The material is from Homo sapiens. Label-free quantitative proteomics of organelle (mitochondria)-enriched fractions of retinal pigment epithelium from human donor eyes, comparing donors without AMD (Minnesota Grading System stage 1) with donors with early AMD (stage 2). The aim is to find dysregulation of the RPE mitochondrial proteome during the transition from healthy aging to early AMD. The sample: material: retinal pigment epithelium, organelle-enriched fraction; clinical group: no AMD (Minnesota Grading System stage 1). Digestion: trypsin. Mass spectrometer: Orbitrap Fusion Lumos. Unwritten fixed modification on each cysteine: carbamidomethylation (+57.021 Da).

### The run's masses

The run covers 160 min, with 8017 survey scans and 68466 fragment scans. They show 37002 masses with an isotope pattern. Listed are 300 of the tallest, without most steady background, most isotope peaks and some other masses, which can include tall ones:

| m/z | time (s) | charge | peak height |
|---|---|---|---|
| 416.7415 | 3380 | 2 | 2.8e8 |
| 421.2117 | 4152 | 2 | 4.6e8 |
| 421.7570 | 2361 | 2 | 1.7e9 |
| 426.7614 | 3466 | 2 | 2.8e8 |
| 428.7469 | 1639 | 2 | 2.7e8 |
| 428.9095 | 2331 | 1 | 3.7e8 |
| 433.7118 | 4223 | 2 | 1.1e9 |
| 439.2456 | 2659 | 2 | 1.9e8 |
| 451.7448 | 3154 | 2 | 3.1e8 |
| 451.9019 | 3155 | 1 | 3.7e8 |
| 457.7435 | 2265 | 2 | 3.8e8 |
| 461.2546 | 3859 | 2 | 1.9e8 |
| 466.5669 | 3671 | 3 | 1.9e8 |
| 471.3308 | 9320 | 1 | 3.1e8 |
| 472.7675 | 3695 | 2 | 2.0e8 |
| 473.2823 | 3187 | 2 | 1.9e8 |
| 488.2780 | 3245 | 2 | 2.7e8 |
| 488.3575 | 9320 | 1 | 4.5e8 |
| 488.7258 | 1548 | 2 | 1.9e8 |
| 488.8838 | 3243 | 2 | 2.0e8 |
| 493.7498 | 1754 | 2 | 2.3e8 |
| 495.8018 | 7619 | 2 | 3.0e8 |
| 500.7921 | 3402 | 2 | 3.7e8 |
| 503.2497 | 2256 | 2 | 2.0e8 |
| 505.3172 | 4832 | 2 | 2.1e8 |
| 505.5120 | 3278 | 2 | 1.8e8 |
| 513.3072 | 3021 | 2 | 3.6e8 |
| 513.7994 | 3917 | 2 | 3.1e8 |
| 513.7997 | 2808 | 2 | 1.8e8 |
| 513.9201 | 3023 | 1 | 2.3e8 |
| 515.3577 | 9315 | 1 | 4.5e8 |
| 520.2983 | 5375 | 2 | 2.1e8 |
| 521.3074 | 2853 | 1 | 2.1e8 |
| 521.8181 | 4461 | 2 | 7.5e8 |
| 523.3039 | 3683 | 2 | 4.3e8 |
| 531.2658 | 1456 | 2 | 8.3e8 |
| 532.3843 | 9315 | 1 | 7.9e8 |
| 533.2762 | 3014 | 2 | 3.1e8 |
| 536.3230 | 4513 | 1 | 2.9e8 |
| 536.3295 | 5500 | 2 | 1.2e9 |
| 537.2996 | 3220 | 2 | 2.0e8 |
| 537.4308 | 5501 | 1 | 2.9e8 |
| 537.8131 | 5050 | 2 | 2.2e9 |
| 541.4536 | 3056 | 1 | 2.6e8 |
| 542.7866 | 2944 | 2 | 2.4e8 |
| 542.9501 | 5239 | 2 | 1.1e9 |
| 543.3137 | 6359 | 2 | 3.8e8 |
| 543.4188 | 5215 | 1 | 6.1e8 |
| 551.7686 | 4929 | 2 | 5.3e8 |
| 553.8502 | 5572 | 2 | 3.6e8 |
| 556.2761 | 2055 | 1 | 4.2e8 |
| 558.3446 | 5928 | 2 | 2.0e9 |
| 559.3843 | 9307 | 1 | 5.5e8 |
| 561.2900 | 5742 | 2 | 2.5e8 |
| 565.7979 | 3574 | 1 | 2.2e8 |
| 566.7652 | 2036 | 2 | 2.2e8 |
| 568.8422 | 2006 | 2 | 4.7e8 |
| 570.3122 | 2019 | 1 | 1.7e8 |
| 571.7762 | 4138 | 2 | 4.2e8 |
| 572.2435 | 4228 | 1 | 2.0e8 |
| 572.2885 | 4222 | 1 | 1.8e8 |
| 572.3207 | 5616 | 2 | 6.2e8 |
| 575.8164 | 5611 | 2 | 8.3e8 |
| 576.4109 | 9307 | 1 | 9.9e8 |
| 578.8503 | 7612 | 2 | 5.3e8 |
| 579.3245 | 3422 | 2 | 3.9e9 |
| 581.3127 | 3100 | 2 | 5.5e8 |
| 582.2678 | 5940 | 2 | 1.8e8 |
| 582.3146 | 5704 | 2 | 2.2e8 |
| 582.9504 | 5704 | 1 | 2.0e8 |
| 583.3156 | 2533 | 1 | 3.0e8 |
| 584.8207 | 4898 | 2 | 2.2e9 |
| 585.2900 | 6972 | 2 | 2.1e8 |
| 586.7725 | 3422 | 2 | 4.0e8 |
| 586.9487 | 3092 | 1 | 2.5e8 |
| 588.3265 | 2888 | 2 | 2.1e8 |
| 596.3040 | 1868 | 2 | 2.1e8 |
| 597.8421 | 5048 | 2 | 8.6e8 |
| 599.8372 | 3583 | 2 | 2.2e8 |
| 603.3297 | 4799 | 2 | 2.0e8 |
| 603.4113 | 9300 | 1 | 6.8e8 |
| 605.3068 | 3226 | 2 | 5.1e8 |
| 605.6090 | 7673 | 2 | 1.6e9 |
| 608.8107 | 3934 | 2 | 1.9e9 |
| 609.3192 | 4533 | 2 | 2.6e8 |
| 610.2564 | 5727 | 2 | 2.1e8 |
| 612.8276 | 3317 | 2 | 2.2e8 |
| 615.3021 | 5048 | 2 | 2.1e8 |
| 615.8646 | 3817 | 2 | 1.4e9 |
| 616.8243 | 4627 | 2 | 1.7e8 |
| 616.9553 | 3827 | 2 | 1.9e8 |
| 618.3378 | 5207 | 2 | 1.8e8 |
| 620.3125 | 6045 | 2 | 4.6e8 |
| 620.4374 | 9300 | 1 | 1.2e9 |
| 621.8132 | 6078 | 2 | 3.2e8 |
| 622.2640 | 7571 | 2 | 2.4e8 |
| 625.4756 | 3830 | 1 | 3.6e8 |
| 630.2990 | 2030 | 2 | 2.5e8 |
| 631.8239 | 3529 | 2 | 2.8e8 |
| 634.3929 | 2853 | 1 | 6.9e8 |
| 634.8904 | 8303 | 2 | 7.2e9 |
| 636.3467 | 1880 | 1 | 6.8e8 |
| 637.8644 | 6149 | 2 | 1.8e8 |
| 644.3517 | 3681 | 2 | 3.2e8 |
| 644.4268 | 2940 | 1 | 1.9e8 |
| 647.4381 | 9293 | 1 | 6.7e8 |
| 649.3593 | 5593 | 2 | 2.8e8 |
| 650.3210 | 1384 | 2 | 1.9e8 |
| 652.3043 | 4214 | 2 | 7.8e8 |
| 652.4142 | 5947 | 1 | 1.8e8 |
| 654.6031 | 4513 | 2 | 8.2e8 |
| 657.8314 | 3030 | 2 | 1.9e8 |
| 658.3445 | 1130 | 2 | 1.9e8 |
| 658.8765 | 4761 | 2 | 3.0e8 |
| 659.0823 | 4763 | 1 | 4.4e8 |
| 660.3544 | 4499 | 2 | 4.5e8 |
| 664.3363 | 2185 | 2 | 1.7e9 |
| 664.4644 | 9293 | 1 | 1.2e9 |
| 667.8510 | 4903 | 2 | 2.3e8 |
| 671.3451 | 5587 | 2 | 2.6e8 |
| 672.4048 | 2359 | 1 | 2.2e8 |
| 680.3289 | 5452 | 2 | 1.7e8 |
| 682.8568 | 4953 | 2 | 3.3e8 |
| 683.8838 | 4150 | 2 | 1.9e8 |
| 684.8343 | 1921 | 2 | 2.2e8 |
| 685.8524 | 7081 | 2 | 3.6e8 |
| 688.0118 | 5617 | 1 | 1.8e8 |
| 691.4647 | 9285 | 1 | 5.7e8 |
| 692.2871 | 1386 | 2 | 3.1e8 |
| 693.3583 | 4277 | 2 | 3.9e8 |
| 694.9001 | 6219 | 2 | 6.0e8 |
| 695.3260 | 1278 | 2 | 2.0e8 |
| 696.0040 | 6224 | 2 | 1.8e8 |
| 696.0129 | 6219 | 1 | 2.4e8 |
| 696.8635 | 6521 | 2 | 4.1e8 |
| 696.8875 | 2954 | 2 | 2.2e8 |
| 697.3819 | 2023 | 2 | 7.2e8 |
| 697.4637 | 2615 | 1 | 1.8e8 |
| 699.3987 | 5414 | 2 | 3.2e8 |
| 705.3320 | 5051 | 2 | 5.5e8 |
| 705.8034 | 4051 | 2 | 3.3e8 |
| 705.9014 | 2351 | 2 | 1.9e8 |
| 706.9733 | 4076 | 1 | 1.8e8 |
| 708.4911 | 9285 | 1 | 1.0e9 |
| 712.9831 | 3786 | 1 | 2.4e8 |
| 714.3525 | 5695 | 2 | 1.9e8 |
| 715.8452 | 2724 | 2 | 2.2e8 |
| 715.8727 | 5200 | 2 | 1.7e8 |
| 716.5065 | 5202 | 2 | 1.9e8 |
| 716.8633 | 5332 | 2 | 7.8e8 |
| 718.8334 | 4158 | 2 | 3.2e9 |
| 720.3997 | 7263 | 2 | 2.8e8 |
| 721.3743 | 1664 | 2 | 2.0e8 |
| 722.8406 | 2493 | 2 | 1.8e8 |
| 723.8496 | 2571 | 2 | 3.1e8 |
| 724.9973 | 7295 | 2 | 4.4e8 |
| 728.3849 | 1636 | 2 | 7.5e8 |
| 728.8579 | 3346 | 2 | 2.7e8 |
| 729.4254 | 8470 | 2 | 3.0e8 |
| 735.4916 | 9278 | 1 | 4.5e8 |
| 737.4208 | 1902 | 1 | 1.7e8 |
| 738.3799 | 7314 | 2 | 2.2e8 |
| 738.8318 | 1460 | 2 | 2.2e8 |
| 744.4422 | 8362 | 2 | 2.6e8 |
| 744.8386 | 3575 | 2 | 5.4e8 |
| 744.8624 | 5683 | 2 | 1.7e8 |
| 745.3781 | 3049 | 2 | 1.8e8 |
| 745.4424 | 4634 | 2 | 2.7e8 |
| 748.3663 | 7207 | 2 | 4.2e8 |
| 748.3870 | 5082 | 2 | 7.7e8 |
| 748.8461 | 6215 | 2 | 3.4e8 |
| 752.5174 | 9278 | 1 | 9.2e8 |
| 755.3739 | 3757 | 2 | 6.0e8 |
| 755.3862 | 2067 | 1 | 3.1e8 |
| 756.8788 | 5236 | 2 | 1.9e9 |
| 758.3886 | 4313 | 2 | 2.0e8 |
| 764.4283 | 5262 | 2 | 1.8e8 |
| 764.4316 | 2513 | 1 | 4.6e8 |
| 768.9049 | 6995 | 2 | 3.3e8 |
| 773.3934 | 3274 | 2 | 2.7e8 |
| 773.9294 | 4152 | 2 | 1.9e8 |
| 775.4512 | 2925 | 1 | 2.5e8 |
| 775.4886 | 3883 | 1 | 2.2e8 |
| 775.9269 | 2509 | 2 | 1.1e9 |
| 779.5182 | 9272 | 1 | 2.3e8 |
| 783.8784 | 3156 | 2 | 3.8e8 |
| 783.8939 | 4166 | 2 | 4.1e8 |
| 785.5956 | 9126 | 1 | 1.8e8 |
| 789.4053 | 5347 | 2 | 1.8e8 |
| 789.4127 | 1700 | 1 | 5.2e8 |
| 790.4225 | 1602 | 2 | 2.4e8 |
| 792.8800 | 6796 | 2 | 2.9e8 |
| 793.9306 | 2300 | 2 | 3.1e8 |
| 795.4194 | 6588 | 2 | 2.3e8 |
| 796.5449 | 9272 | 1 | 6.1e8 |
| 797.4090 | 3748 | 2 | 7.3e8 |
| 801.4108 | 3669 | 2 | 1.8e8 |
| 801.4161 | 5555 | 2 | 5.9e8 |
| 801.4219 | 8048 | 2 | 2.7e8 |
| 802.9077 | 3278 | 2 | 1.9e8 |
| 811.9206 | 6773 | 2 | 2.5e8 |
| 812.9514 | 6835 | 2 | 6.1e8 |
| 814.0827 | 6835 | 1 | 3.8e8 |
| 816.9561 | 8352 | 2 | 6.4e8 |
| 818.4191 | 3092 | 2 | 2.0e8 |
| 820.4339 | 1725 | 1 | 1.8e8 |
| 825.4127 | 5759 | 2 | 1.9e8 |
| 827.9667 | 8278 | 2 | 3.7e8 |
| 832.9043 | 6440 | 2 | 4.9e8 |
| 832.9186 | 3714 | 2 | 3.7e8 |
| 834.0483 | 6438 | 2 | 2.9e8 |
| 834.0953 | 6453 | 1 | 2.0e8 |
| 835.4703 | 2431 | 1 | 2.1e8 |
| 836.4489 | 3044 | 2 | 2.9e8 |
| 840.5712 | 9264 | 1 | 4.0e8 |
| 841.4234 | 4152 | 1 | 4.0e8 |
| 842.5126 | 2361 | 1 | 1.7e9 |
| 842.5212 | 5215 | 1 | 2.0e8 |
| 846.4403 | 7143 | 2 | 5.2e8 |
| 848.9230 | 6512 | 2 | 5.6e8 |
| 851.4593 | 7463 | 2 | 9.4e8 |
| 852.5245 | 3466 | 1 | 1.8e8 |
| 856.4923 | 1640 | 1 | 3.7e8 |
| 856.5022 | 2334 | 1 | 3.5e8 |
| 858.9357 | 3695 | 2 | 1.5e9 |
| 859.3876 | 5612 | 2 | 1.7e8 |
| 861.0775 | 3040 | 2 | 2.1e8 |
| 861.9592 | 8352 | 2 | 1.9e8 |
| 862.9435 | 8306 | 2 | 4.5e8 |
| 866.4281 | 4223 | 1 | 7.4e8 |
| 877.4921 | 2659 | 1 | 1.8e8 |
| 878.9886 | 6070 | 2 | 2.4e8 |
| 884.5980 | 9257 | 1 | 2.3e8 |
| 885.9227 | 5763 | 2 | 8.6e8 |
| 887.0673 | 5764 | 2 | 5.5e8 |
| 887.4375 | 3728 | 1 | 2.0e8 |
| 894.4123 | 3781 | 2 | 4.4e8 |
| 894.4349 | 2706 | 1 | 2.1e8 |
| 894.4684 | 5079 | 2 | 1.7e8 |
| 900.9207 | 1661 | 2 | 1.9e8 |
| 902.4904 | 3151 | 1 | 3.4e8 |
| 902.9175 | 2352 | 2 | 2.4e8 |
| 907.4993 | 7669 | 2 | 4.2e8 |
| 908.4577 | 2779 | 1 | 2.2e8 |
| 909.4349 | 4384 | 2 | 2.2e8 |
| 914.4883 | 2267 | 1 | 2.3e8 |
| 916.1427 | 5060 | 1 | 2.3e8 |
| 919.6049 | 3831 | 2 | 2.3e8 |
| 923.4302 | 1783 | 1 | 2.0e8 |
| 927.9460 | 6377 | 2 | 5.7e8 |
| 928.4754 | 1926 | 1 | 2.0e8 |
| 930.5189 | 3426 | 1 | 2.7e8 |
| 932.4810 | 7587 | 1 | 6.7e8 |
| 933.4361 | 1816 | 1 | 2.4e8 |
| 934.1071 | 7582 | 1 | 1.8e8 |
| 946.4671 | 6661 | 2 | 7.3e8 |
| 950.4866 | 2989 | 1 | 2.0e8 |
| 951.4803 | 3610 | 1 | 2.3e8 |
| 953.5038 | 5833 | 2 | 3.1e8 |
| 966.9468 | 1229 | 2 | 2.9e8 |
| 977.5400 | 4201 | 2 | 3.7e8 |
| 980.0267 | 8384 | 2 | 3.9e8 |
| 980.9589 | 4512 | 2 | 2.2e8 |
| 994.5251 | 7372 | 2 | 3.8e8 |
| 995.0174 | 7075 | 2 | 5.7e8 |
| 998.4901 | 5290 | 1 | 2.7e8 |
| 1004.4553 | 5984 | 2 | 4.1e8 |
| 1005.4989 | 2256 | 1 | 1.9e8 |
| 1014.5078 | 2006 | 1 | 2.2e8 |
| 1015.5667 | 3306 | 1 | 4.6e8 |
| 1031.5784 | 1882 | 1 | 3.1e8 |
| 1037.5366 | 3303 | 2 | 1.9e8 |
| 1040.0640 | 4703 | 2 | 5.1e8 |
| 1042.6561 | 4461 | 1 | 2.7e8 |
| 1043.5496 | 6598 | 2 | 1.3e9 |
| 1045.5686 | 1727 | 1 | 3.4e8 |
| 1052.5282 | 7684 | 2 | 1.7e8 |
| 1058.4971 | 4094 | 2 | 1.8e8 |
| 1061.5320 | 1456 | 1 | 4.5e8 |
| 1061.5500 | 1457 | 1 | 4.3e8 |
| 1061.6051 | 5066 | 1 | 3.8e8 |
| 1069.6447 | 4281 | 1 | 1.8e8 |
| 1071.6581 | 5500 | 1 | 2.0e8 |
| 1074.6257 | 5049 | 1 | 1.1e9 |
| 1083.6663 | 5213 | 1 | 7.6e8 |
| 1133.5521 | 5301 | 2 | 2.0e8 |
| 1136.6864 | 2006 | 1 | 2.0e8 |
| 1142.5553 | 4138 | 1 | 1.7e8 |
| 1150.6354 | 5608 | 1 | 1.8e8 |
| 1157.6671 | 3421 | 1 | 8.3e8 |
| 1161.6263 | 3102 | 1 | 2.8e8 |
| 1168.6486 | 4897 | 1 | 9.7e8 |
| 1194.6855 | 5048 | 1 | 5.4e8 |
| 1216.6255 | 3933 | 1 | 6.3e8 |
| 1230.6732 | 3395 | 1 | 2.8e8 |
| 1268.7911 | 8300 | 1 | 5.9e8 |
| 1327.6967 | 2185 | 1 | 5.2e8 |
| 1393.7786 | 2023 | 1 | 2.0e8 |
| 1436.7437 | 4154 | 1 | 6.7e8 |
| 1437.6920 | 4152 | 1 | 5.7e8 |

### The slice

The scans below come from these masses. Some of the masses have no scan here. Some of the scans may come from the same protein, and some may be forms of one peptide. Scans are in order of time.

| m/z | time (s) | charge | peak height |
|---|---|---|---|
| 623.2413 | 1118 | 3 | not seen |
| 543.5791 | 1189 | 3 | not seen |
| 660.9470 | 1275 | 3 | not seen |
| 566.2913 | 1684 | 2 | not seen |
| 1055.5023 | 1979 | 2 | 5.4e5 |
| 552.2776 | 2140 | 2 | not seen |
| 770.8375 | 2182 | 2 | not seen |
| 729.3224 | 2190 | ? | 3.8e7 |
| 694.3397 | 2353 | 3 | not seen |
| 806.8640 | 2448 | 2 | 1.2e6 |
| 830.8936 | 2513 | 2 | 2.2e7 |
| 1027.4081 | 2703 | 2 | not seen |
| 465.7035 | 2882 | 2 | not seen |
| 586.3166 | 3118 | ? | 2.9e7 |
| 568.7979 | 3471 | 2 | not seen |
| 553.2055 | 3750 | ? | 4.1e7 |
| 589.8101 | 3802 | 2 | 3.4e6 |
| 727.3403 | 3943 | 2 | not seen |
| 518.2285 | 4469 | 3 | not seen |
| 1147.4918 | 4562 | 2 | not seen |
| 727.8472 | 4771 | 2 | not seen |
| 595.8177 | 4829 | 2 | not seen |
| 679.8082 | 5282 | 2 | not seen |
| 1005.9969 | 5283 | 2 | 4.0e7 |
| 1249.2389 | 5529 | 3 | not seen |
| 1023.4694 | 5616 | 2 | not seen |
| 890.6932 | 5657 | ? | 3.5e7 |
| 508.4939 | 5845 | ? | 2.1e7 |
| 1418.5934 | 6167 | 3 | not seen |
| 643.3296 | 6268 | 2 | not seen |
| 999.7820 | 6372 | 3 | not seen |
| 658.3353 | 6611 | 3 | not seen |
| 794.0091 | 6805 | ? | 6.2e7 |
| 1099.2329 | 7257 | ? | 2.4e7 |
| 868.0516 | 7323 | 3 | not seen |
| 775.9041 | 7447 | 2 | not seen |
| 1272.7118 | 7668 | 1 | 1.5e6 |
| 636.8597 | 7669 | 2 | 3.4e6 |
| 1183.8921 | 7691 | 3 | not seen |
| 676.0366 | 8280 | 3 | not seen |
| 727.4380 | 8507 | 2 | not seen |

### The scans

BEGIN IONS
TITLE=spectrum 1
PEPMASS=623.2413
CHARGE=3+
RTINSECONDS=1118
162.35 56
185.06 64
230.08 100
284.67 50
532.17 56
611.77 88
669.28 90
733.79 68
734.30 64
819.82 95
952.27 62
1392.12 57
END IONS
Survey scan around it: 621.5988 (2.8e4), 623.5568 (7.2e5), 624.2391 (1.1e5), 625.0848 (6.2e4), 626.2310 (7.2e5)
Best match: DNGDEDGCESGPHDVHK
Confidence: 0.90
From: Low-density lipoprotein receptor-related protein 2 (LRP2, P98164)
Fragment assignments: 230.08 = b2 | 611.77 = y11++ | 669.28 = y12++ | 733.79 = y13++ | 819.82 = y15++

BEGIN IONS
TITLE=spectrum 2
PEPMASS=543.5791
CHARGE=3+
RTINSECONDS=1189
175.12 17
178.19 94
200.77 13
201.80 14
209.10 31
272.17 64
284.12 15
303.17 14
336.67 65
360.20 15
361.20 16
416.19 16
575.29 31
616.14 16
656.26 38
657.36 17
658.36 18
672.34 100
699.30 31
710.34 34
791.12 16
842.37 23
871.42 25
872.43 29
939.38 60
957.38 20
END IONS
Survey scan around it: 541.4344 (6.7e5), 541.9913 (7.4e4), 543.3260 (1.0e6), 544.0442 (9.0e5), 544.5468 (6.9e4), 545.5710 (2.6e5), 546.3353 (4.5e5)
Best match: EEGSRDPADPSQQGR
Confidence: 0.90
From: Pleckstrin homology domain-containing family G member 3 (PLEKHG3, A1L390)
Fragment assignments: 175.12 = y1 | 284.12 = internal DPA | 336.67 = y6++ | 360.20 = y3 | 416.19 = internal GSRD | 575.29 = y5 | 656.26 = b6-H2O | 672.34 = y6 | 699.30 = b13++ | 842.37 = b8 | 939.38 = b9-H2O | 957.38 = b9

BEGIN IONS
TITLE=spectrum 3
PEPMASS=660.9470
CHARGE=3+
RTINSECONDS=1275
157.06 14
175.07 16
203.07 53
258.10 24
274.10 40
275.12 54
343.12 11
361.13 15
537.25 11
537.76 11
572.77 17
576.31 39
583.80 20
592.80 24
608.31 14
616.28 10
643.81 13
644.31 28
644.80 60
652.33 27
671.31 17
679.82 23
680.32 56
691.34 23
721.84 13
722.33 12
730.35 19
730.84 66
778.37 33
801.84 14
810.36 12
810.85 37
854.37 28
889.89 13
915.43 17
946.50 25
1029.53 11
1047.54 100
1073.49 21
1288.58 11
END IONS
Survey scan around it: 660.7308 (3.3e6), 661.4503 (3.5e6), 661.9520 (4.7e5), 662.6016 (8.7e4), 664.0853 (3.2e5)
Best match: SDASCTAGSAGTHSN[Deamidated]GVSTGR
Confidence: 0.99
From: P2X purinoceptor 4 (P2RX4, Q99571)
Fragment assignments: 175.07 = a2 | 203.07 = b2 | 274.10 = b3 | 343.12 = b4-H2O | 361.13 = b4 | 537.25 = y11++ | 572.77 = y12++ | 576.31 = y6 | 616.28 = y13++ | 644.80 = y14++ | 671.31 = y15-H2O++ | 680.32 = y15++ | 691.34 = y7 | 721.84 = y16-H2O++ | 722.33 = y16-NH3++ | 730.84 = y16++ | 778.37 = y8 | 801.84 = y17-H2O++ | 810.85 = y17++ | 854.37 = y18++ | 889.89 = y19++ | 915.43 = y9 | 1073.49 = y11 | 1288.58 = y14

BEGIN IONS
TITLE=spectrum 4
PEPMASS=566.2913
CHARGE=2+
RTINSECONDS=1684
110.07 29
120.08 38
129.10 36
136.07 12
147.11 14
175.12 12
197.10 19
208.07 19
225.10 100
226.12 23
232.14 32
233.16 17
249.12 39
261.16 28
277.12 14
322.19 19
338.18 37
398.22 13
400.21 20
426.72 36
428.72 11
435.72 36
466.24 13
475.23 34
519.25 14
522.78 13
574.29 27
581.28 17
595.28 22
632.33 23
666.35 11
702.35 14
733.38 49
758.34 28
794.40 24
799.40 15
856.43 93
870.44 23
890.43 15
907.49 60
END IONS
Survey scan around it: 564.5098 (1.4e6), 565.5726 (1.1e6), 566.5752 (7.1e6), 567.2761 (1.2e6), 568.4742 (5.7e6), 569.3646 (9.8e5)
Best match: SHLQEYLNK
Confidence: 0.99
From: Phosphatidylinositol 4-kinase alpha (PI4KA, P42356)
Fragment assignments: 110.07 = H immonium | 129.10 = y1-H2O | 136.07 = Y immonium | 147.11 = y1 | 197.10 = a2 | 225.10 = b2 | 261.16 = y2 | 338.18 = b3 | 466.24 = b4 | 522.78 = y8++ | 595.28 = b5 | 666.35 = y5 | 758.34 = b6 | 794.40 = y6 | 907.49 = y7
Another precursor seems to contribute: FEGPQVQDGR (2+), giving 175.12 = y1 | 232.14 = y2 | 277.12 = b2 | 475.23 = y4 | 574.29 = y5 | 702.35 = y6 | 799.40 = y7 | 856.43 = y8

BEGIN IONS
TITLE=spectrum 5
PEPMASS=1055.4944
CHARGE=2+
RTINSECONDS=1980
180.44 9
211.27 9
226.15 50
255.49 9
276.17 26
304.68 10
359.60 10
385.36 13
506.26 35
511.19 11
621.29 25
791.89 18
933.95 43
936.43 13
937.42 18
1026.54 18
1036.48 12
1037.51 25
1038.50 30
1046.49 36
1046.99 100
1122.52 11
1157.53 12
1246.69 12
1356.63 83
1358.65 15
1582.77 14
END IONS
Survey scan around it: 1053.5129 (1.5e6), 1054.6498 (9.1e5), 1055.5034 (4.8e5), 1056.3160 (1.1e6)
Best match: QDGPMPKPHSVSLN[Deamidated]DTETR
Confidence: 0.90
From: Vesicle-associated membrane protein-associated protein A (VAPA, Q9P0L0)
Fragment assignments: 226.15 = internal PK | 276.17 = y2 | 506.26 = y4 | 511.19 = b5-H2O | 621.29 = y5 | 933.95 = y17++ | 936.43 = y8 | 1046.49 = prec-H2O++ | 1046.99 = prec-NH3++ | 1122.52 = y10 | 1157.53 = b11-NH3 | 1356.63 = y12

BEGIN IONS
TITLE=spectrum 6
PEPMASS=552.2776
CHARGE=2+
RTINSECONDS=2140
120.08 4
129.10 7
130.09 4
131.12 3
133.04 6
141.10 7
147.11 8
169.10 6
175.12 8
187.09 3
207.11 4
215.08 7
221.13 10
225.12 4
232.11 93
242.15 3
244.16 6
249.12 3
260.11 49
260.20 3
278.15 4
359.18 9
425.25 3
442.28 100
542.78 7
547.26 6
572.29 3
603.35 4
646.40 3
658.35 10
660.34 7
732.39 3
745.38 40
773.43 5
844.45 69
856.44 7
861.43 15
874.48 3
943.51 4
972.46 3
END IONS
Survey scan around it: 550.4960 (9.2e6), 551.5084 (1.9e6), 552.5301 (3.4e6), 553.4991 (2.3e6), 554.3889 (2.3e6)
Best match: CVVSTDPGLR
Confidence: 0.99
From: Bcl-2-related ovarian killer protein (BOK, Q9UMX3)
Fragment assignments: 133.04 = a1 | 175.12 = y1 | 232.11 = a2 | 260.11 = b2 | 359.18 = b3 | 425.25 = y4-NH3 | 442.28 = y4 | 547.26 = b5 | 658.35 = y6 | 745.38 = y7 | 844.45 = y8 | 943.51 = y9

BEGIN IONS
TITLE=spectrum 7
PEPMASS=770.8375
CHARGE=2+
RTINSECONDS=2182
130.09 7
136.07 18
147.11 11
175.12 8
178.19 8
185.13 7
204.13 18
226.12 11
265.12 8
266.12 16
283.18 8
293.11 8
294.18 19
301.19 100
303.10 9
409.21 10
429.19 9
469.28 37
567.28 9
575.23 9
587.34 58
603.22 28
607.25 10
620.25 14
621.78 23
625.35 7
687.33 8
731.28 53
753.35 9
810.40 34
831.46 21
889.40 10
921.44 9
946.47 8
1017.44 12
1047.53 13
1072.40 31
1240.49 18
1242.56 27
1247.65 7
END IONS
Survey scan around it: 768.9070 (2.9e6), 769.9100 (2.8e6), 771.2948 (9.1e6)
Best match: [Acetyl]-MEYHQPEDPAPGK
Confidence: 0.99
From: Ubiquitin carboxyl-terminal hydrolase MINDY-1 (MINDY1, Q8N5J2)
Fragment assignments: 130.09 = y1-NH3 | 136.07 = Y immonium | 147.11 = y1 | 204.13 = y2 | 226.12 = internal QP | 265.12 = internal EY-CO | 266.12 = internal HQ | 283.18 = y3-H2O | 293.11 = internal EY | 301.19 = y3 | 303.10 = b2 | 429.19 = internal YHQ | 469.28 = y5 | 575.23 = a4 | 603.22 = b4 | 731.28 = b5 | 810.40 = y8 | 921.44 = y9-NH3 | 1072.40 = b8 | 1240.49 = b10

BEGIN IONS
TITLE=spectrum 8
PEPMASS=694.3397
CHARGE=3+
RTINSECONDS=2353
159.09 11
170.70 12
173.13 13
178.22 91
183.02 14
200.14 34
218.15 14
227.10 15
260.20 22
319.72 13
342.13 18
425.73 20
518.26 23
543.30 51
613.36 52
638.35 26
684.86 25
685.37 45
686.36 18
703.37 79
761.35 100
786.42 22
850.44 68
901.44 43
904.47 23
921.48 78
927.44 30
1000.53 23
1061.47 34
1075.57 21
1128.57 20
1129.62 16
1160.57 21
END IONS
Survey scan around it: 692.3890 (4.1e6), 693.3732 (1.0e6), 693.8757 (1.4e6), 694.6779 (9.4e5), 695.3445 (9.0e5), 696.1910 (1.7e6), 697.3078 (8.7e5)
Best match: KVFANPEDCVAFGKGENAK
Confidence: 0.99
From: Microsomal glutathione S-transferase 1 (MGST1, P10620)
Fragment assignments: 200.14 = y2-H2O | 218.15 = y2 | 227.10 = internal PE | 342.13 = internal PED | 425.73 = y8++ | 518.26 = y5 | 543.30 = b5-NH3 | 685.37 = y7-H2O | 686.36 = y7-NH3 | 703.37 = y7 | 761.35 = y14++ | 786.42 = b7 | 850.44 = y8 | 901.44 = b8 | 904.47 = y9-NH3 | 921.48 = y9 | 927.44 = y17++ | 1061.47 = b9

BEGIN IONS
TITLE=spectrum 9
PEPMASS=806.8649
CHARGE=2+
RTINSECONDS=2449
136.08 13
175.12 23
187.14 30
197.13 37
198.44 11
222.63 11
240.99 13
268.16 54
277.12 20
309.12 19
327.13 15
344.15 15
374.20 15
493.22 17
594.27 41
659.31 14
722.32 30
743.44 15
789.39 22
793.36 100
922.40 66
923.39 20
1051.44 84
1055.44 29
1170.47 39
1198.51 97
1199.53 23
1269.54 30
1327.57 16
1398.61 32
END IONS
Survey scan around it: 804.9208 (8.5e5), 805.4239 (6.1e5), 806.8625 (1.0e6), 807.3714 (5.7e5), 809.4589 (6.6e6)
Best match: LTAEFEEAQTSACR
Confidence: 0.99
From: Ribosome-binding protein 1 (RRBP1, Q9P2E9)
Fragment assignments: 175.12 = y1 | 187.14 = a2 | 197.13 = b2-H2O | 268.16 = b3-H2O | 277.12 = internal EF | 493.22 = y4 | 594.27 = y5 | 722.32 = y6 | 793.36 = y7 | 922.40 = y8 | 1051.44 = y9 | 1198.51 = y10 | 1398.61 = y12

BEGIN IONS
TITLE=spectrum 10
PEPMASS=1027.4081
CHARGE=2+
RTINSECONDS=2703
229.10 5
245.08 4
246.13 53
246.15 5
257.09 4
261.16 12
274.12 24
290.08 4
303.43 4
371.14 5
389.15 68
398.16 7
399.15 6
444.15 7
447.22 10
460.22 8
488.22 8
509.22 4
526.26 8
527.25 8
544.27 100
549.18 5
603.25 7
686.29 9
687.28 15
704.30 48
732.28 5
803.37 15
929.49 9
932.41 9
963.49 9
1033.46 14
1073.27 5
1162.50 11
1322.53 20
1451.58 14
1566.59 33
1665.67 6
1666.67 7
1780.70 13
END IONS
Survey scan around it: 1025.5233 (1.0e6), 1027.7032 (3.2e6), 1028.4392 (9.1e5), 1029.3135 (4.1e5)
Best match: CLDVDECETEVCPGENK
Confidence: 0.99
From: Protein disulfide isomerase CRELD1 (CRELD1, Q96HD1)
Fragment assignments: 245.08 = internal DE | 246.13 = a2 | 261.16 = y2 | 274.12 = b2 | 290.08 = internal EC | 371.14 = b3-H2O | 389.15 = b3 | 398.16 = internal PGEN | 444.15 = internal CPGE | 447.22 = y4 | 460.22 = a4 | 488.22 = b4 | 526.26 = y5-H2O | 527.25 = y5-NH3 | 544.27 = y5 | 603.25 = b5 | 686.29 = y6-H2O | 687.28 = y6-NH3 | 704.30 = y6 | 803.37 = y7 | 932.41 = y8 | 1033.46 = y9 | 1162.50 = y10 | 1322.53 = y11 | 1451.58 = y12 | 1566.59 = y13 | 1665.67 = y14 | 1666.67 = y14 iso1 | 1780.70 = y15

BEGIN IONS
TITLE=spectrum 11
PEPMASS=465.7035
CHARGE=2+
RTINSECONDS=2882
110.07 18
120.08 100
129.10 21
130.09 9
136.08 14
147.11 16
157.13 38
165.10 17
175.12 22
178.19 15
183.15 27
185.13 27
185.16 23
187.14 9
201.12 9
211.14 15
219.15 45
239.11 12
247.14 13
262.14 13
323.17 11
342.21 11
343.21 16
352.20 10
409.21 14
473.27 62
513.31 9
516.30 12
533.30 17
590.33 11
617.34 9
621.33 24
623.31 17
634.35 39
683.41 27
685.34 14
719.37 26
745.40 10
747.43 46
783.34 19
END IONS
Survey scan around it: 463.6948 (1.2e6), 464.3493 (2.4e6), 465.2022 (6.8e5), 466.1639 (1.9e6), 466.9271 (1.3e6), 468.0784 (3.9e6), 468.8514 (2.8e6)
Best match: FCDVFDK
Confidence: 0.99
From: Vacuolar protein sorting-associated protein 11 homolog (VPS11, Q9H270)
Fragment assignments: 120.08 = F immonium | 129.10 = y1-H2O | 130.09 = y1-NH3 | 147.11 = y1 | 262.14 = y2 | 409.21 = y3 | 623.31 = y5 | 783.34 = y6

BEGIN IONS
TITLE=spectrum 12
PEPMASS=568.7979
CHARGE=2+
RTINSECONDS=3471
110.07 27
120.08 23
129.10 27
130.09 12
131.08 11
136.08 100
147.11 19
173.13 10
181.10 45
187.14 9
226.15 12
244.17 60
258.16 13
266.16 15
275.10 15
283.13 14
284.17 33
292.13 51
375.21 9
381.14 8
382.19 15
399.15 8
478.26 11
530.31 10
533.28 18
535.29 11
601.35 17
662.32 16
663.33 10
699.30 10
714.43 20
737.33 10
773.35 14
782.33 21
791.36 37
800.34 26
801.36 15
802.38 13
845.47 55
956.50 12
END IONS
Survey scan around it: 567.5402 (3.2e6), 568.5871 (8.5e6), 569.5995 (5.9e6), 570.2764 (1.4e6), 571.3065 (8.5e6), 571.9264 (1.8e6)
Best match: YQMLAFVHK
Confidence: 0.99
From: ARF GTPase-activating protein GIT1 (GIT1, Q9Y2X7)
Fragment assignments: 110.07 = H immonium | 120.08 = F immonium | 129.10 = y1-H2O | 130.09 = y1-NH3 | 136.08 = Y immonium | 147.11 = y1 | 266.16 = y2-H2O | 275.10 = b2-NH3 | 284.17 = y2 | 292.13 = b2 | 530.31 = y4 | 601.35 = y5 | 714.43 = y6 | 737.33 = b6-NH3 | 845.47 = y7 | 956.50 = y8-NH3

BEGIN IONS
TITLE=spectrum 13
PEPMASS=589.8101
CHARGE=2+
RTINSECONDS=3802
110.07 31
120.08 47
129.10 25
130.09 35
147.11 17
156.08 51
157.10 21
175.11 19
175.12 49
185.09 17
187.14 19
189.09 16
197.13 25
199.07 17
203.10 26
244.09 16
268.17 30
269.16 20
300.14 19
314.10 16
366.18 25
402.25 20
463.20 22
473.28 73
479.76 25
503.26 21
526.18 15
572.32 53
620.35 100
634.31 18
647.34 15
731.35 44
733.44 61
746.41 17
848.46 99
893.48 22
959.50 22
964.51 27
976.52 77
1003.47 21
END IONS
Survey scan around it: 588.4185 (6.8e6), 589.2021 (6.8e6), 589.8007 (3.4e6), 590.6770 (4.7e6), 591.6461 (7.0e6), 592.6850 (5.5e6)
Best match: TTQDLFAINR
Confidence: 0.99
From: Rho-related BTB domain-containing protein 3 (RHOBTB3, O94955)
Fragment assignments: 120.08 = F immonium | 175.11 = a2 | 175.12 = y1 | 185.09 = b2-H2O | 203.10 = b2 | 244.09 = internal QD | 402.25 = y3 | 473.28 = y4 | 479.76 = y8-H2O++ | 620.35 = y5 | 733.44 = y6 | 848.46 = y7 | 959.50 = y8-NH3 | 976.52 = y8

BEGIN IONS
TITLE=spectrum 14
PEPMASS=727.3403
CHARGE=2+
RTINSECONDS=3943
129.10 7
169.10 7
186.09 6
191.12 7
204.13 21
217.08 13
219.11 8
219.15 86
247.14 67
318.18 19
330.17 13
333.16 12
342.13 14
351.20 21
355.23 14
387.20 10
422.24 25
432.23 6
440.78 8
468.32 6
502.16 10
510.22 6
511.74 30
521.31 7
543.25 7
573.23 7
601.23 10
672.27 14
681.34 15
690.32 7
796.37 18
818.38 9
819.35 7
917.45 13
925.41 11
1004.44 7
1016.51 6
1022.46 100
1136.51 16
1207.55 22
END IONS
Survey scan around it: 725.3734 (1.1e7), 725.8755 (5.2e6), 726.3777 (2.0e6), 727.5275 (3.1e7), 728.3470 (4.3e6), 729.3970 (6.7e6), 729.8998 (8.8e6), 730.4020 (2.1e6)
Best match: VFANPEDCVAFGK
Confidence: 0.99
From: Microsomal glutathione S-transferase 1 (MGST1, P10620)
Fragment assignments: 129.10 = y1-H2O | 186.09 = internal AN | 191.12 = internal FA-CO | 204.13 = y2 | 219.11 = internal FA | 219.15 = a2 | 247.14 = b2 | 318.18 = b3 | 333.16 = internal FAN | 342.13 = internal PED | 351.20 = y3 | 422.24 = y4 | 432.23 = b4 | 502.16 = internal PEDC | 511.74 = y9++ | 521.31 = y5 | 601.23 = internal PEDCV | 672.27 = internal PEDCVA | 681.34 = y6 | 796.37 = y7 | 925.41 = y8 | 1022.46 = y9 | 1136.51 = y10 | 1207.55 = y11

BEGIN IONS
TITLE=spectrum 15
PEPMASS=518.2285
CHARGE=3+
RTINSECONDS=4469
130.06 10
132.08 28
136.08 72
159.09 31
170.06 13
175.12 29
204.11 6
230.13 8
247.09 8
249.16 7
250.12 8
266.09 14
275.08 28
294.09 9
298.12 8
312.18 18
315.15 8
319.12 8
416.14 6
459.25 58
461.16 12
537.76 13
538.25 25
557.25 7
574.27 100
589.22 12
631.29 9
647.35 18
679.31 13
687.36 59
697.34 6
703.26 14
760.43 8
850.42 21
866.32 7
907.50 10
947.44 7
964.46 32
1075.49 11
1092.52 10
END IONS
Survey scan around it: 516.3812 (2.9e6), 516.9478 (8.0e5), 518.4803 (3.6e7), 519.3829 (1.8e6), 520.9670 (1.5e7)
Best match: NCWQNYLDFHR
Confidence: 0.99
From: Cytochrome c oxidase subunit 6B1 (COX6B1, P14854)
Fragment assignments: 136.08 = Y immonium | 159.09 = W immonium | 175.12 = y1 | 230.13 = y3++ | 247.09 = a2 | 275.08 = b2 | 312.18 = y2 | 315.15 = internal WQ | 459.25 = y3 | 461.16 = b3 | 537.76 = y8-H2O++ | 538.25 = y8-NH3++ | 557.25 = y4-NH3 | 574.27 = y4 | 589.22 = b4 | 631.29 = y9-NH3++ | 687.36 = y5 | 703.26 = b5 | 850.42 = y6 | 866.32 = b6 | 947.44 = y7-NH3 | 964.46 = y7 | 1075.49 = y8-NH3 | 1092.52 = y8

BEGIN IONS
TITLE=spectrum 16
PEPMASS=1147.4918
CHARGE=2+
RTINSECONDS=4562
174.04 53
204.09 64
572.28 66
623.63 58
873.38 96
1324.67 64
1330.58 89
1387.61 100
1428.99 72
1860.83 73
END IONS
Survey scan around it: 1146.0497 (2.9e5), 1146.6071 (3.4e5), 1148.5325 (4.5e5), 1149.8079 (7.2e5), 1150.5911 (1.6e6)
Best match: LCCPAGTFGPSCLPCPGGTER
Confidence: 0.60
From: Protein disulfide isomerase CRELD1 (CRELD1, Q96HD1), if the peptide is right
Fragment assignments: 873.38 = y8 | 1330.58 = y12 | 1387.61 = y13 | 1860.83 = y18

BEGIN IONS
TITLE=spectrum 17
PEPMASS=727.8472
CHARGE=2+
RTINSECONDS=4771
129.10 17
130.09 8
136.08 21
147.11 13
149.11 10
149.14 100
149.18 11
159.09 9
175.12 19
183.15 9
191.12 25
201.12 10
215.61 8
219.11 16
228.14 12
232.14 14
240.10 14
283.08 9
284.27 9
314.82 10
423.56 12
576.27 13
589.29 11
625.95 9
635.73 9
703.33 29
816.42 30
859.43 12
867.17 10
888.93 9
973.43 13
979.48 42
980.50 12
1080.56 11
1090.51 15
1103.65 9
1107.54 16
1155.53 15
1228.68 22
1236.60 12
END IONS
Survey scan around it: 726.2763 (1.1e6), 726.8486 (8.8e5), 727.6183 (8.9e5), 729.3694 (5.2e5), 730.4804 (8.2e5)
Best match: AFEQYLNLEDGR
Confidence: 0.99
From: TBC1 domain family member 7 (TBC1D7, Q9P0N9)
Fragment assignments: 136.08 = Y immonium | 175.12 = y1 | 191.12 = a2 | 219.11 = b2 | 232.14 = y2 | 589.29 = y5 | 703.33 = y6 | 816.42 = y7 | 979.48 = b8 | 1090.51 = b9-H2O | 1107.54 = y9 | 1236.60 = y10

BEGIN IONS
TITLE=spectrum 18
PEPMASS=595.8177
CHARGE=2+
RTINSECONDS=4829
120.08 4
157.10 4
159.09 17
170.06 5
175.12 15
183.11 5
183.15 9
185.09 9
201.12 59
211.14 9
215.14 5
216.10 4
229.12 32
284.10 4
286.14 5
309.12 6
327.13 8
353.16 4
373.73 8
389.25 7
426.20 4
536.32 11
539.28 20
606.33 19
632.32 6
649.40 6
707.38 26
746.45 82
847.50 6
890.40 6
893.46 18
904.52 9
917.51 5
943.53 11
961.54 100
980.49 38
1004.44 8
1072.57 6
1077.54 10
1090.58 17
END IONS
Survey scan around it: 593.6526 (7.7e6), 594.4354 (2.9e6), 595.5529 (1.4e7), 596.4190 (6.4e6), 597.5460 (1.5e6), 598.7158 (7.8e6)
Best match: IPSWTGAGFVR
Confidence: 0.99
From: Laminin subunit beta-1 (LAMB1, P07942)
Fragment assignments: 120.08 = F immonium | 159.09 = W immonium | 175.12 = y1 | 183.15 = a2 | 211.14 = b2 | 539.28 = y10++ | 606.33 = y6 | 707.38 = y7 | 893.46 = y8 | 980.49 = y9 | 1077.54 = y10
Another precursor seems to contribute: VEGGTPLFTLR (2+), giving 229.12 = b2 | 286.14 = b3 | 389.25 = y3 | 536.32 = y4 | 649.40 = y5 | 746.45 = y6 | 847.50 = y7 | 904.52 = y8 | 961.54 = y9 | 1090.58 = y10

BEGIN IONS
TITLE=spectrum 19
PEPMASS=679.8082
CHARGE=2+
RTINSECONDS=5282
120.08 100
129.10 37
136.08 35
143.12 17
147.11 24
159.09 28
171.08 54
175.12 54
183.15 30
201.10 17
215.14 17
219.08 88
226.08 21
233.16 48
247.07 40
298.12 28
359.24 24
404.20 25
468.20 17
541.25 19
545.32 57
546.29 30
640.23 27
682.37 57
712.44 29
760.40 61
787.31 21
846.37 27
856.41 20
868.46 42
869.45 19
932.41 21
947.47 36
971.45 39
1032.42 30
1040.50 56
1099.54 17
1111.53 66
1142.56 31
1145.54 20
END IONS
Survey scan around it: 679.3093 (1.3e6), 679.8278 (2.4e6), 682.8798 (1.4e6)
Best match: unassigned

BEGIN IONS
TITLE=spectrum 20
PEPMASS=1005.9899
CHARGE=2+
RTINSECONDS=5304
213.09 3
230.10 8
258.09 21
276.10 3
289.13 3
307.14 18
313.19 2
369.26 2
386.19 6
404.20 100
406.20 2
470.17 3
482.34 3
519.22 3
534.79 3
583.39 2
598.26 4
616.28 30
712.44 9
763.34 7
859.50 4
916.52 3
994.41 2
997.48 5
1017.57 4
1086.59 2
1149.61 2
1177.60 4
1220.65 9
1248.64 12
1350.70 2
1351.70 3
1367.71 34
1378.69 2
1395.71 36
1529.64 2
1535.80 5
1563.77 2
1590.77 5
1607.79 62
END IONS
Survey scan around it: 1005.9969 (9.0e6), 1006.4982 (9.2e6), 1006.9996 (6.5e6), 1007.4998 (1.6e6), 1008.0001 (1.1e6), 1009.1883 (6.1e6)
Best match: RIVITEFGTCAFPDPCK
Confidence: 0.99
From: Retinoid isomerohydrolase (RPE65, Q16518)
Fragment assignments: 213.09 = internal PD | 230.10 = internal PC-CO | 258.09 = internal PC | 289.13 = y2-H2O | 307.14 = y2 | 369.26 = b3 | 386.19 = y3-H2O | 404.20 = y3 | 470.17 = internal PDPC | 482.34 = b4 | 519.22 = y4 | 583.39 = b5 | 598.26 = y5-H2O | 616.28 = y5 | 712.44 = b6 | 763.34 = y6 | 859.50 = b7 | 916.52 = b8 | 994.41 = y8 | 997.48 = prec-NH3++ | 1017.57 = b9 | 1149.61 = a10 | 1177.60 = b10 | 1220.65 = a11 | 1248.64 = b11 | 1367.71 = a12 | 1378.69 = b12-NH3 | 1395.71 = b12 | 1529.64 = y13 | 1590.77 = b14-NH3 | 1607.79 = b14

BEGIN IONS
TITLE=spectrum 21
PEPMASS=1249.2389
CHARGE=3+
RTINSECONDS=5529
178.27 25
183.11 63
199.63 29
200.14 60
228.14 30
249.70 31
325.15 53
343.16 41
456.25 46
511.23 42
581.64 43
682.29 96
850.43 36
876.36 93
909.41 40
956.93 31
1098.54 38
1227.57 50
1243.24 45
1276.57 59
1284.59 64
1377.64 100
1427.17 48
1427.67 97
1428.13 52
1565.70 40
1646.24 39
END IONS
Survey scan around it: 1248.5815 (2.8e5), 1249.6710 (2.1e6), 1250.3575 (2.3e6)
Best match: QVDLCNYVSVNGATAHPHIENDGT[Dehydrated]VYNIGNCFGK
Confidence: 0.10
Alternative assignments: QVDLCNYVSVNGAT[Dehydrated]AHPHIENDGTVYNIGNCFGK - 0.10; QVDLCNYVSVNGATAHPHIEND[Dehydrated]GTVYNIGNCFGK - 0.10
Positional isomers that this scan does not fully resolve.
From: Retinoid isomerohydrolase (RPE65, Q16518), if the peptide is right
Fragment assignments, assuming the first: 183.11 = internal T[Dehydrated]V | 200.14 = a2 | 228.14 = b2 | 325.15 = b3-H2O | 343.16 = b3 | 456.25 = b4 | 511.23 = y4 | 682.29 = y6 | 876.36 = b7-NH3 | 909.41 = y8 | 1227.57 = y23++ | 1243.24 = prec-H2O+++ | 1284.59 = y24++ | 1377.64 = y26++ | 1427.17 = y27++ | 1427.67 = y27++ iso1 | 1565.70 = y29++

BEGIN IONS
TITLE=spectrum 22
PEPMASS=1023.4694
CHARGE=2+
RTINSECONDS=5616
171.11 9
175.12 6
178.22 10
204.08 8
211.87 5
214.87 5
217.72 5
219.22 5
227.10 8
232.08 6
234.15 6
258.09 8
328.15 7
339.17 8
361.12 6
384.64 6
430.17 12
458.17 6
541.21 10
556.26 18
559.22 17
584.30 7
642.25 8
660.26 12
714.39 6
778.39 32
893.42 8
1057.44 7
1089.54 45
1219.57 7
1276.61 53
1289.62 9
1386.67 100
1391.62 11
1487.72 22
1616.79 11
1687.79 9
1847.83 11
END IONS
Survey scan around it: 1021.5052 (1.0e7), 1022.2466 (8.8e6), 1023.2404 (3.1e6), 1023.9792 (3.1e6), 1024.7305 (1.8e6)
Best match: TPCAETPAEPVDWAFAQR
Confidence: 0.99
From: Kinesin-like protein KIF1A (KIF1A, Q12756)
Fragment assignments: 171.11 = a2 | 175.12 = y1 | 204.08 = internal CA-CO | 227.10 = internal EP | 232.08 = internal CA | 258.09 = internal PC | 328.15 = internal ETP | 361.12 = internal CAE | 430.17 = b4 | 458.17 = internal PCAE | 541.21 = b5-H2O | 559.22 = b5 | 660.26 = b6 | 778.39 = y6 | 893.42 = y7 | 1089.54 = y9 | 1289.62 = y11 | 1386.67 = y12 | 1487.72 = y13 | 1687.79 = y15 | 1847.83 = y16

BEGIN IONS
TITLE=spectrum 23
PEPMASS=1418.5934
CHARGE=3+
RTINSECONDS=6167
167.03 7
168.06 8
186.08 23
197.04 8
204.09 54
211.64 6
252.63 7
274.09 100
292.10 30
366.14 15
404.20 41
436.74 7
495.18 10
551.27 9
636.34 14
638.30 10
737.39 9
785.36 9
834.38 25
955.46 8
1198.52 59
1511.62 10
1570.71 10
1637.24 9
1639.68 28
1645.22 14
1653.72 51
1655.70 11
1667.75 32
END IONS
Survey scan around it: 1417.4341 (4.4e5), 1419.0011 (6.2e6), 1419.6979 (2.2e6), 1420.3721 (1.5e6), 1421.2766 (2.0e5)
Best match: no confident match

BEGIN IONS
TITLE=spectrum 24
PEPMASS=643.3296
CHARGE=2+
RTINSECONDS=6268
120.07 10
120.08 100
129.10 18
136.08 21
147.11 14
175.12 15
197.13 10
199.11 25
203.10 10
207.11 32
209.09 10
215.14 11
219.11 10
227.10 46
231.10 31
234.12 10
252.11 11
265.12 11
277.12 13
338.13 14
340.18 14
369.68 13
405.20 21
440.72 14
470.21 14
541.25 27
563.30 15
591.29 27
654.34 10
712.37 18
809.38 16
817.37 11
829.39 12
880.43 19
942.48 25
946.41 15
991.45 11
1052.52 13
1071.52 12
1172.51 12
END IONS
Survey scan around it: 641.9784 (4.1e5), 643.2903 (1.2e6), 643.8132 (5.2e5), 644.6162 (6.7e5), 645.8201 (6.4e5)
Best match: unidentified

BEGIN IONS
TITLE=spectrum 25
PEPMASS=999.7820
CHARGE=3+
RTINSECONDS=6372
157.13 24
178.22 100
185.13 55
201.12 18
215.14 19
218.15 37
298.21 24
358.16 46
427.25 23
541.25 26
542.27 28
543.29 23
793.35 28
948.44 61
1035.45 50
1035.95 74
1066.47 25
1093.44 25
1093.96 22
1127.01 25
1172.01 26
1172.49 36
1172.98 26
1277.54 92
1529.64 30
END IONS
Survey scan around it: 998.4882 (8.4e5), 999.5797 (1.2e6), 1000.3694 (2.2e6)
Best match: LALEDISADPEDTVGGHPSWSGWEDDAK
Confidence: 0.90
From: Testis development-related protein (TDRP, Q86YL5)
Fragment assignments: 157.13 = a2 | 185.13 = b2 | 201.12 = y2-NH3 | 218.15 = y2 | 298.21 = b3 | 358.16 = internal LED | 427.25 = b4 | 542.27 = b5 | 1035.45 = y19++ | 1035.95 = y19++ iso1 | 1277.54 = y11

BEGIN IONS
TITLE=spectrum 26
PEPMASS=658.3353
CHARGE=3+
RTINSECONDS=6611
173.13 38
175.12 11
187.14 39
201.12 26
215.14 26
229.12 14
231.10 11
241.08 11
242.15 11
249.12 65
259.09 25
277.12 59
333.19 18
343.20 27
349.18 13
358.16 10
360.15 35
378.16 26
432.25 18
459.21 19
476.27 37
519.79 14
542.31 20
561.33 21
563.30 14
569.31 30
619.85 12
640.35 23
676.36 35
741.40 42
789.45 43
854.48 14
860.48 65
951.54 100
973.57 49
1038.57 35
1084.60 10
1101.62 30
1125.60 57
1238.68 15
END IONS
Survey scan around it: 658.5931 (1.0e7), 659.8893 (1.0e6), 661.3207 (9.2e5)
Best match: FETVEELSSPLTAHVTGR
Confidence: 0.99
From: Retinoid isomerohydrolase (RPE65, Q16518)
Fragment assignments: 173.13 = internal TV-CO | 175.12 = y1 | 187.14 = internal LT-CO | 201.12 = internal TV | 215.14 = internal LT | 229.12 = internal VE | 231.10 = internal ET | 241.08 = internal EE-H2O | 249.12 = a2 | 259.09 = internal EE | 277.12 = b2 | 333.19 = y3 | 358.16 = internal VEE | 360.15 = b3-H2O | 378.16 = b3 | 432.25 = y4 | 459.21 = internal ETVE | 476.27 = y9++ | 519.79 = y10++ | 563.30 = y11++ | 569.31 = y5 | 619.85 = y12++ | 640.35 = y6 | 741.40 = y7 | 854.48 = y8 | 951.54 = y9 | 1038.57 = y10 | 1125.60 = y11 | 1238.68 = y12

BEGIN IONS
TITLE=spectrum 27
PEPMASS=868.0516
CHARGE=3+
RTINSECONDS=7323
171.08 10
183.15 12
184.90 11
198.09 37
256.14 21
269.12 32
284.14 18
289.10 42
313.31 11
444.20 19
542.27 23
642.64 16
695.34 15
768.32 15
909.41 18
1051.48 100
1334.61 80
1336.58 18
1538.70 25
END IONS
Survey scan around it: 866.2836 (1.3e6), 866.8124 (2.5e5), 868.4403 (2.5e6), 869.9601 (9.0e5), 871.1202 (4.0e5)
Best match: AGCAPLMEAYGFPWPEMLHCHK
Confidence: 0.60
From: Secreted frizzled-related protein 5 (SFRP5, Q5T4F7), if the peptide is right
Fragment assignments: 256.14 = internal PW-CO | 284.14 = internal PW | 289.10 = b3 | 444.20 = y3 | 768.32 = internal PEMLHC | 1051.48 = y8 | 1334.61 = y10 | 1538.70 = y12

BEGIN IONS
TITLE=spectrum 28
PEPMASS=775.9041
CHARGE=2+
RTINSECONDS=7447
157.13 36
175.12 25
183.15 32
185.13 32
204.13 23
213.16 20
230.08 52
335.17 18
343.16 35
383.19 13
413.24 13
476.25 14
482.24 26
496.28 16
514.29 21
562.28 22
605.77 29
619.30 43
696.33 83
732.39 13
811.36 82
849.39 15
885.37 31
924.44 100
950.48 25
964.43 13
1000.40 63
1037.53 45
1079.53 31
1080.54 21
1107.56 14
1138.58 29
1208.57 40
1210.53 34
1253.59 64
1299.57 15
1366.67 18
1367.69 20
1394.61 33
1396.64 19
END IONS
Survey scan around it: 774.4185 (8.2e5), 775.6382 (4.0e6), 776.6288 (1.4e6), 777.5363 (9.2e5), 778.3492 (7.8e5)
Best match: ALIDTLLDGYETAR
Confidence: 0.99
From: Protein C1orf43 (C1orf43, Q9BWL3)
Fragment assignments: 157.13 = a2 | 175.12 = y1 | 185.13 = b2 | 413.24 = b4 | 476.25 = y4 | 496.28 = b5-H2O | 514.29 = b5 | 696.33 = y6 | 811.36 = y7 | 924.44 = y8 | 1037.53 = y9 | 1138.58 = y10 | 1253.59 = y11 | 1366.67 = y12 | 1367.69 = y12 iso1

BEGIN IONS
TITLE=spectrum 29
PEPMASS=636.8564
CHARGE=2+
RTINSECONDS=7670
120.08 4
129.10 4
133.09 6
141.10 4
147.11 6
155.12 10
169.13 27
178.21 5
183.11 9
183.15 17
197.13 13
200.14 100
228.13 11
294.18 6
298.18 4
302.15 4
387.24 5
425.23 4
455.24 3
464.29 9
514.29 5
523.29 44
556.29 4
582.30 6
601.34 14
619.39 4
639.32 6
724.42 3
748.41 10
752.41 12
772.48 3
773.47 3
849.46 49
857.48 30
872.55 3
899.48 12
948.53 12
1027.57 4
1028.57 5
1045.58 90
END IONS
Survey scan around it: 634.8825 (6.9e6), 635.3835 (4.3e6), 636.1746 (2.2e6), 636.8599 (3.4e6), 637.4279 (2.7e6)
Best match: NIPVTFHGLFK
Confidence: 0.99
From: Retinoid isomerohydrolase (RPE65, Q16518)
Fragment assignments: 120.08 = F immonium | 129.10 = y1-H2O | 147.11 = y1 | 169.13 = internal PV-CO | 197.13 = internal PV | 200.14 = a2 | 228.13 = b2 | 294.18 = y2 | 298.18 = internal PVT | 425.23 = y7++ | 455.24 = internal FHGL | 464.29 = y4 | 514.29 = y9-H2O++ | 523.29 = y9++ | 582.30 = internal PVTFH | 601.34 = y5 | 639.32 = internal PVTFHG | 748.41 = y6 | 849.46 = y7 | 948.53 = y8 | 1027.57 = y9-H2O | 1028.57 = y9-H2O iso1 | 1045.58 = y9

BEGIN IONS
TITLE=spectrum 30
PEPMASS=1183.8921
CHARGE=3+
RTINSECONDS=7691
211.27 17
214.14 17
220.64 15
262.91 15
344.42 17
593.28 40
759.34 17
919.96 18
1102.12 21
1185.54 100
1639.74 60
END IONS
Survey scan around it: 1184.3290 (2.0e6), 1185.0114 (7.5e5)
Best match: DRWPEVSPEDTQSLSLSEESPSKETSLDVSSK
Confidence: 0.60
From: Microtubule-associated protein 1A (MAP1A, P78559), if the peptide is right
Fragment assignments: 1185.54 = b21++ | 1639.74 = y30++

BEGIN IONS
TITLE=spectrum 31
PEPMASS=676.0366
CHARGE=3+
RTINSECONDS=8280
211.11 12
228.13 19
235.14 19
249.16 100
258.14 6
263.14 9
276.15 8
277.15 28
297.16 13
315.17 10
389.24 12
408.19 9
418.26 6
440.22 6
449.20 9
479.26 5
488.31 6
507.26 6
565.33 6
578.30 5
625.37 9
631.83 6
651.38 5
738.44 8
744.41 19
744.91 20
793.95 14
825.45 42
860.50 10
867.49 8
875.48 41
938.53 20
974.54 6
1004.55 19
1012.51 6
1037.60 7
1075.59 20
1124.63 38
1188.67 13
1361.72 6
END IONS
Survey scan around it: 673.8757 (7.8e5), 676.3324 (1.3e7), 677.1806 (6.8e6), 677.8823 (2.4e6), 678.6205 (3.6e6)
Best match: YIYVADILAHEIHVLEK
Confidence: 0.99
From: Serum paraoxonase/arylesterase 2 (PON2, Q15165)
Fragment assignments: 235.14 = internal YV-CO | 249.16 = a2 | 258.14 = y2-H2O | 263.14 = internal YV | 276.15 = y2 | 277.15 = b2 | 389.24 = y3 | 440.22 = b3 | 449.20 = internal YVAD | 479.26 = internal EIHV | 488.31 = y4 | 625.37 = y5 | 651.38 = y11++ | 744.41 = y13++ | 744.91 = y13++ iso1 | 793.95 = y14++ | 867.49 = y7 | 875.48 = y15++ | 1004.55 = y8 | 1075.59 = y9 | 1188.67 = y10

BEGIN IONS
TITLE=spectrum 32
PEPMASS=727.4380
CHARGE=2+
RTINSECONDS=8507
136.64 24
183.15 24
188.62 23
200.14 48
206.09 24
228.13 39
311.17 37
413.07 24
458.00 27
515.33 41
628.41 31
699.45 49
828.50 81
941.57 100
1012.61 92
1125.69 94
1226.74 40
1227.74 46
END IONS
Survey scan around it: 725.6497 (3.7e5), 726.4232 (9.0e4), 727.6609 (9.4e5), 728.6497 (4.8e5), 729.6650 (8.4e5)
Best match: NLTLALEALVQLR
Confidence: 0.99
From: Alpha-1,3/1,6-mannosyltransferase ALG2 (ALG2, Q9H553)
Fragment assignments: 200.14 = a2 | 228.13 = b2 | 311.17 = b3-H2O | 515.33 = y4 | 628.41 = y5 | 699.45 = y6 | 828.50 = y7 | 941.57 = y8 | 1012.61 = y9 | 1125.69 = y10 | 1226.74 = y11 | 1227.74 = y11 iso1

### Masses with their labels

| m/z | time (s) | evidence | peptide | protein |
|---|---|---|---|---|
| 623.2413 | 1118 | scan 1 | DNGDEDGCESGPHDVHK | LRP2 |
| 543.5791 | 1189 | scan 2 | EEGSRDPADPSQQGR | PLEKHG3 |
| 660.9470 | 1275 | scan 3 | SDASCTAGSAGTHSN[Deamidated]GVSTGR | P2RX4 |
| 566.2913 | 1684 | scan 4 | SHLQEYLNK | PI4KA |
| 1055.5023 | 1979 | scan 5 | QDGPMPKPHSVSLN[Deamidated]DTETR | VAPA |
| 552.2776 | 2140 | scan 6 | CVVSTDPGLR | BOK |
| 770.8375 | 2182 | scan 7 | [Acetyl]-MEYHQPEDPAPGK | MINDY1 |
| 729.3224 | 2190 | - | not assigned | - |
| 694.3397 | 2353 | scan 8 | KVFANPEDCVAFGKGENAK | MGST1 |
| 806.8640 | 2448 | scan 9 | LTAEFEEAQTSACR | RRBP1 |
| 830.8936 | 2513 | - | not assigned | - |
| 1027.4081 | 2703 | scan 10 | CLDVDECETEVCPGENK | CRELD1 |
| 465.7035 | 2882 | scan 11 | FCDVFDK | VPS11 |
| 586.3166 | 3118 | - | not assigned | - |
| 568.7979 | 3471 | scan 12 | YQMLAFVHK | GIT1 |
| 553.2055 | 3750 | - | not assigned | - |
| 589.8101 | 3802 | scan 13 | TTQDLFAINR | RHOBTB3 |
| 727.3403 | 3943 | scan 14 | VFANPEDCVAFGK | MGST1 |
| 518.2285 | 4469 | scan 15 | NCWQNYLDFHR | COX6B1 |
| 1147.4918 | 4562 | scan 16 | LCCPAGTFGPSCLPCPGGTER (uncertain) | CRELD1, if the peptide is right |
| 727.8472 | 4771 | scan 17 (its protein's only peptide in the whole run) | AFEQYLNLEDGR | TBC1D7 (rests on one peptide) |
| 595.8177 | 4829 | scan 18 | IPSWTGAGFVR | LAMB1 |
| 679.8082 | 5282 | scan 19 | not assigned | - |
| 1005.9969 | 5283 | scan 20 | RIVITEFGTCAFPDPCK | RPE65 |
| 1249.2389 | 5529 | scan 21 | QVDLCNYVSVNGATAHPHIENDGT[Dehydrated]VYNIGNCFGK (only a guess) | RPE65, if the peptide is right |
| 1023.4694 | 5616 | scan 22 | TPCAETPAEPVDWAFAQR | KIF1A |
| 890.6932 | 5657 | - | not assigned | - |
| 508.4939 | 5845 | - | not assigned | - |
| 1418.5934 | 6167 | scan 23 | not assigned | - |
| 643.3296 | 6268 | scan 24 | not assigned | - |
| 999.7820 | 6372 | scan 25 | LALEDISADPEDTVGGHPSWSGWEDDAK | TDRP |
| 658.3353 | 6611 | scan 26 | FETVEELSSPLTAHVTGR | RPE65 |
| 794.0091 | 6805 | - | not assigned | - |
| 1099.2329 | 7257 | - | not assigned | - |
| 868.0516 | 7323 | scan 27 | AGCAPLMEAYGFPWPEMLHCHK (uncertain) | SFRP5, if the peptide is right |
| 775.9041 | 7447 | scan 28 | ALIDTLLDGYETAR | C1orf43 |
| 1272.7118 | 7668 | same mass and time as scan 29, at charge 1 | NIPVTFHGLFK | RPE65 |
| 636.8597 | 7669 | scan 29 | NIPVTFHGLFK | RPE65 |
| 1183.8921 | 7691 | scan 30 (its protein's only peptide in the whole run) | DRWPEVSPEDTQSLSLSEESPSKETSLDVSSK (uncertain) | MAP1A, if the peptide is right (rests on one peptide) |
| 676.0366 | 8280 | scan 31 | YIYVADILAHEIHVLEK | PON2 |
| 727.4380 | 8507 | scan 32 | NLTLALEALVQLR | ALG2 |

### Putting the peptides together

- Scans 8 and 14: 2 peptides of Microsomal glutathione S-transferase 1 (MGST1, P10620). These scans cover residues 42-60 of its 155 residues.
- Scans 20, 26 and 29: 3 peptides of Retinoid isomerohydrolase (RPE65, Q16518). These scans cover residues 16-33, 97-113 and 521-531 of its 533 residues. Scan 21 may belong here too.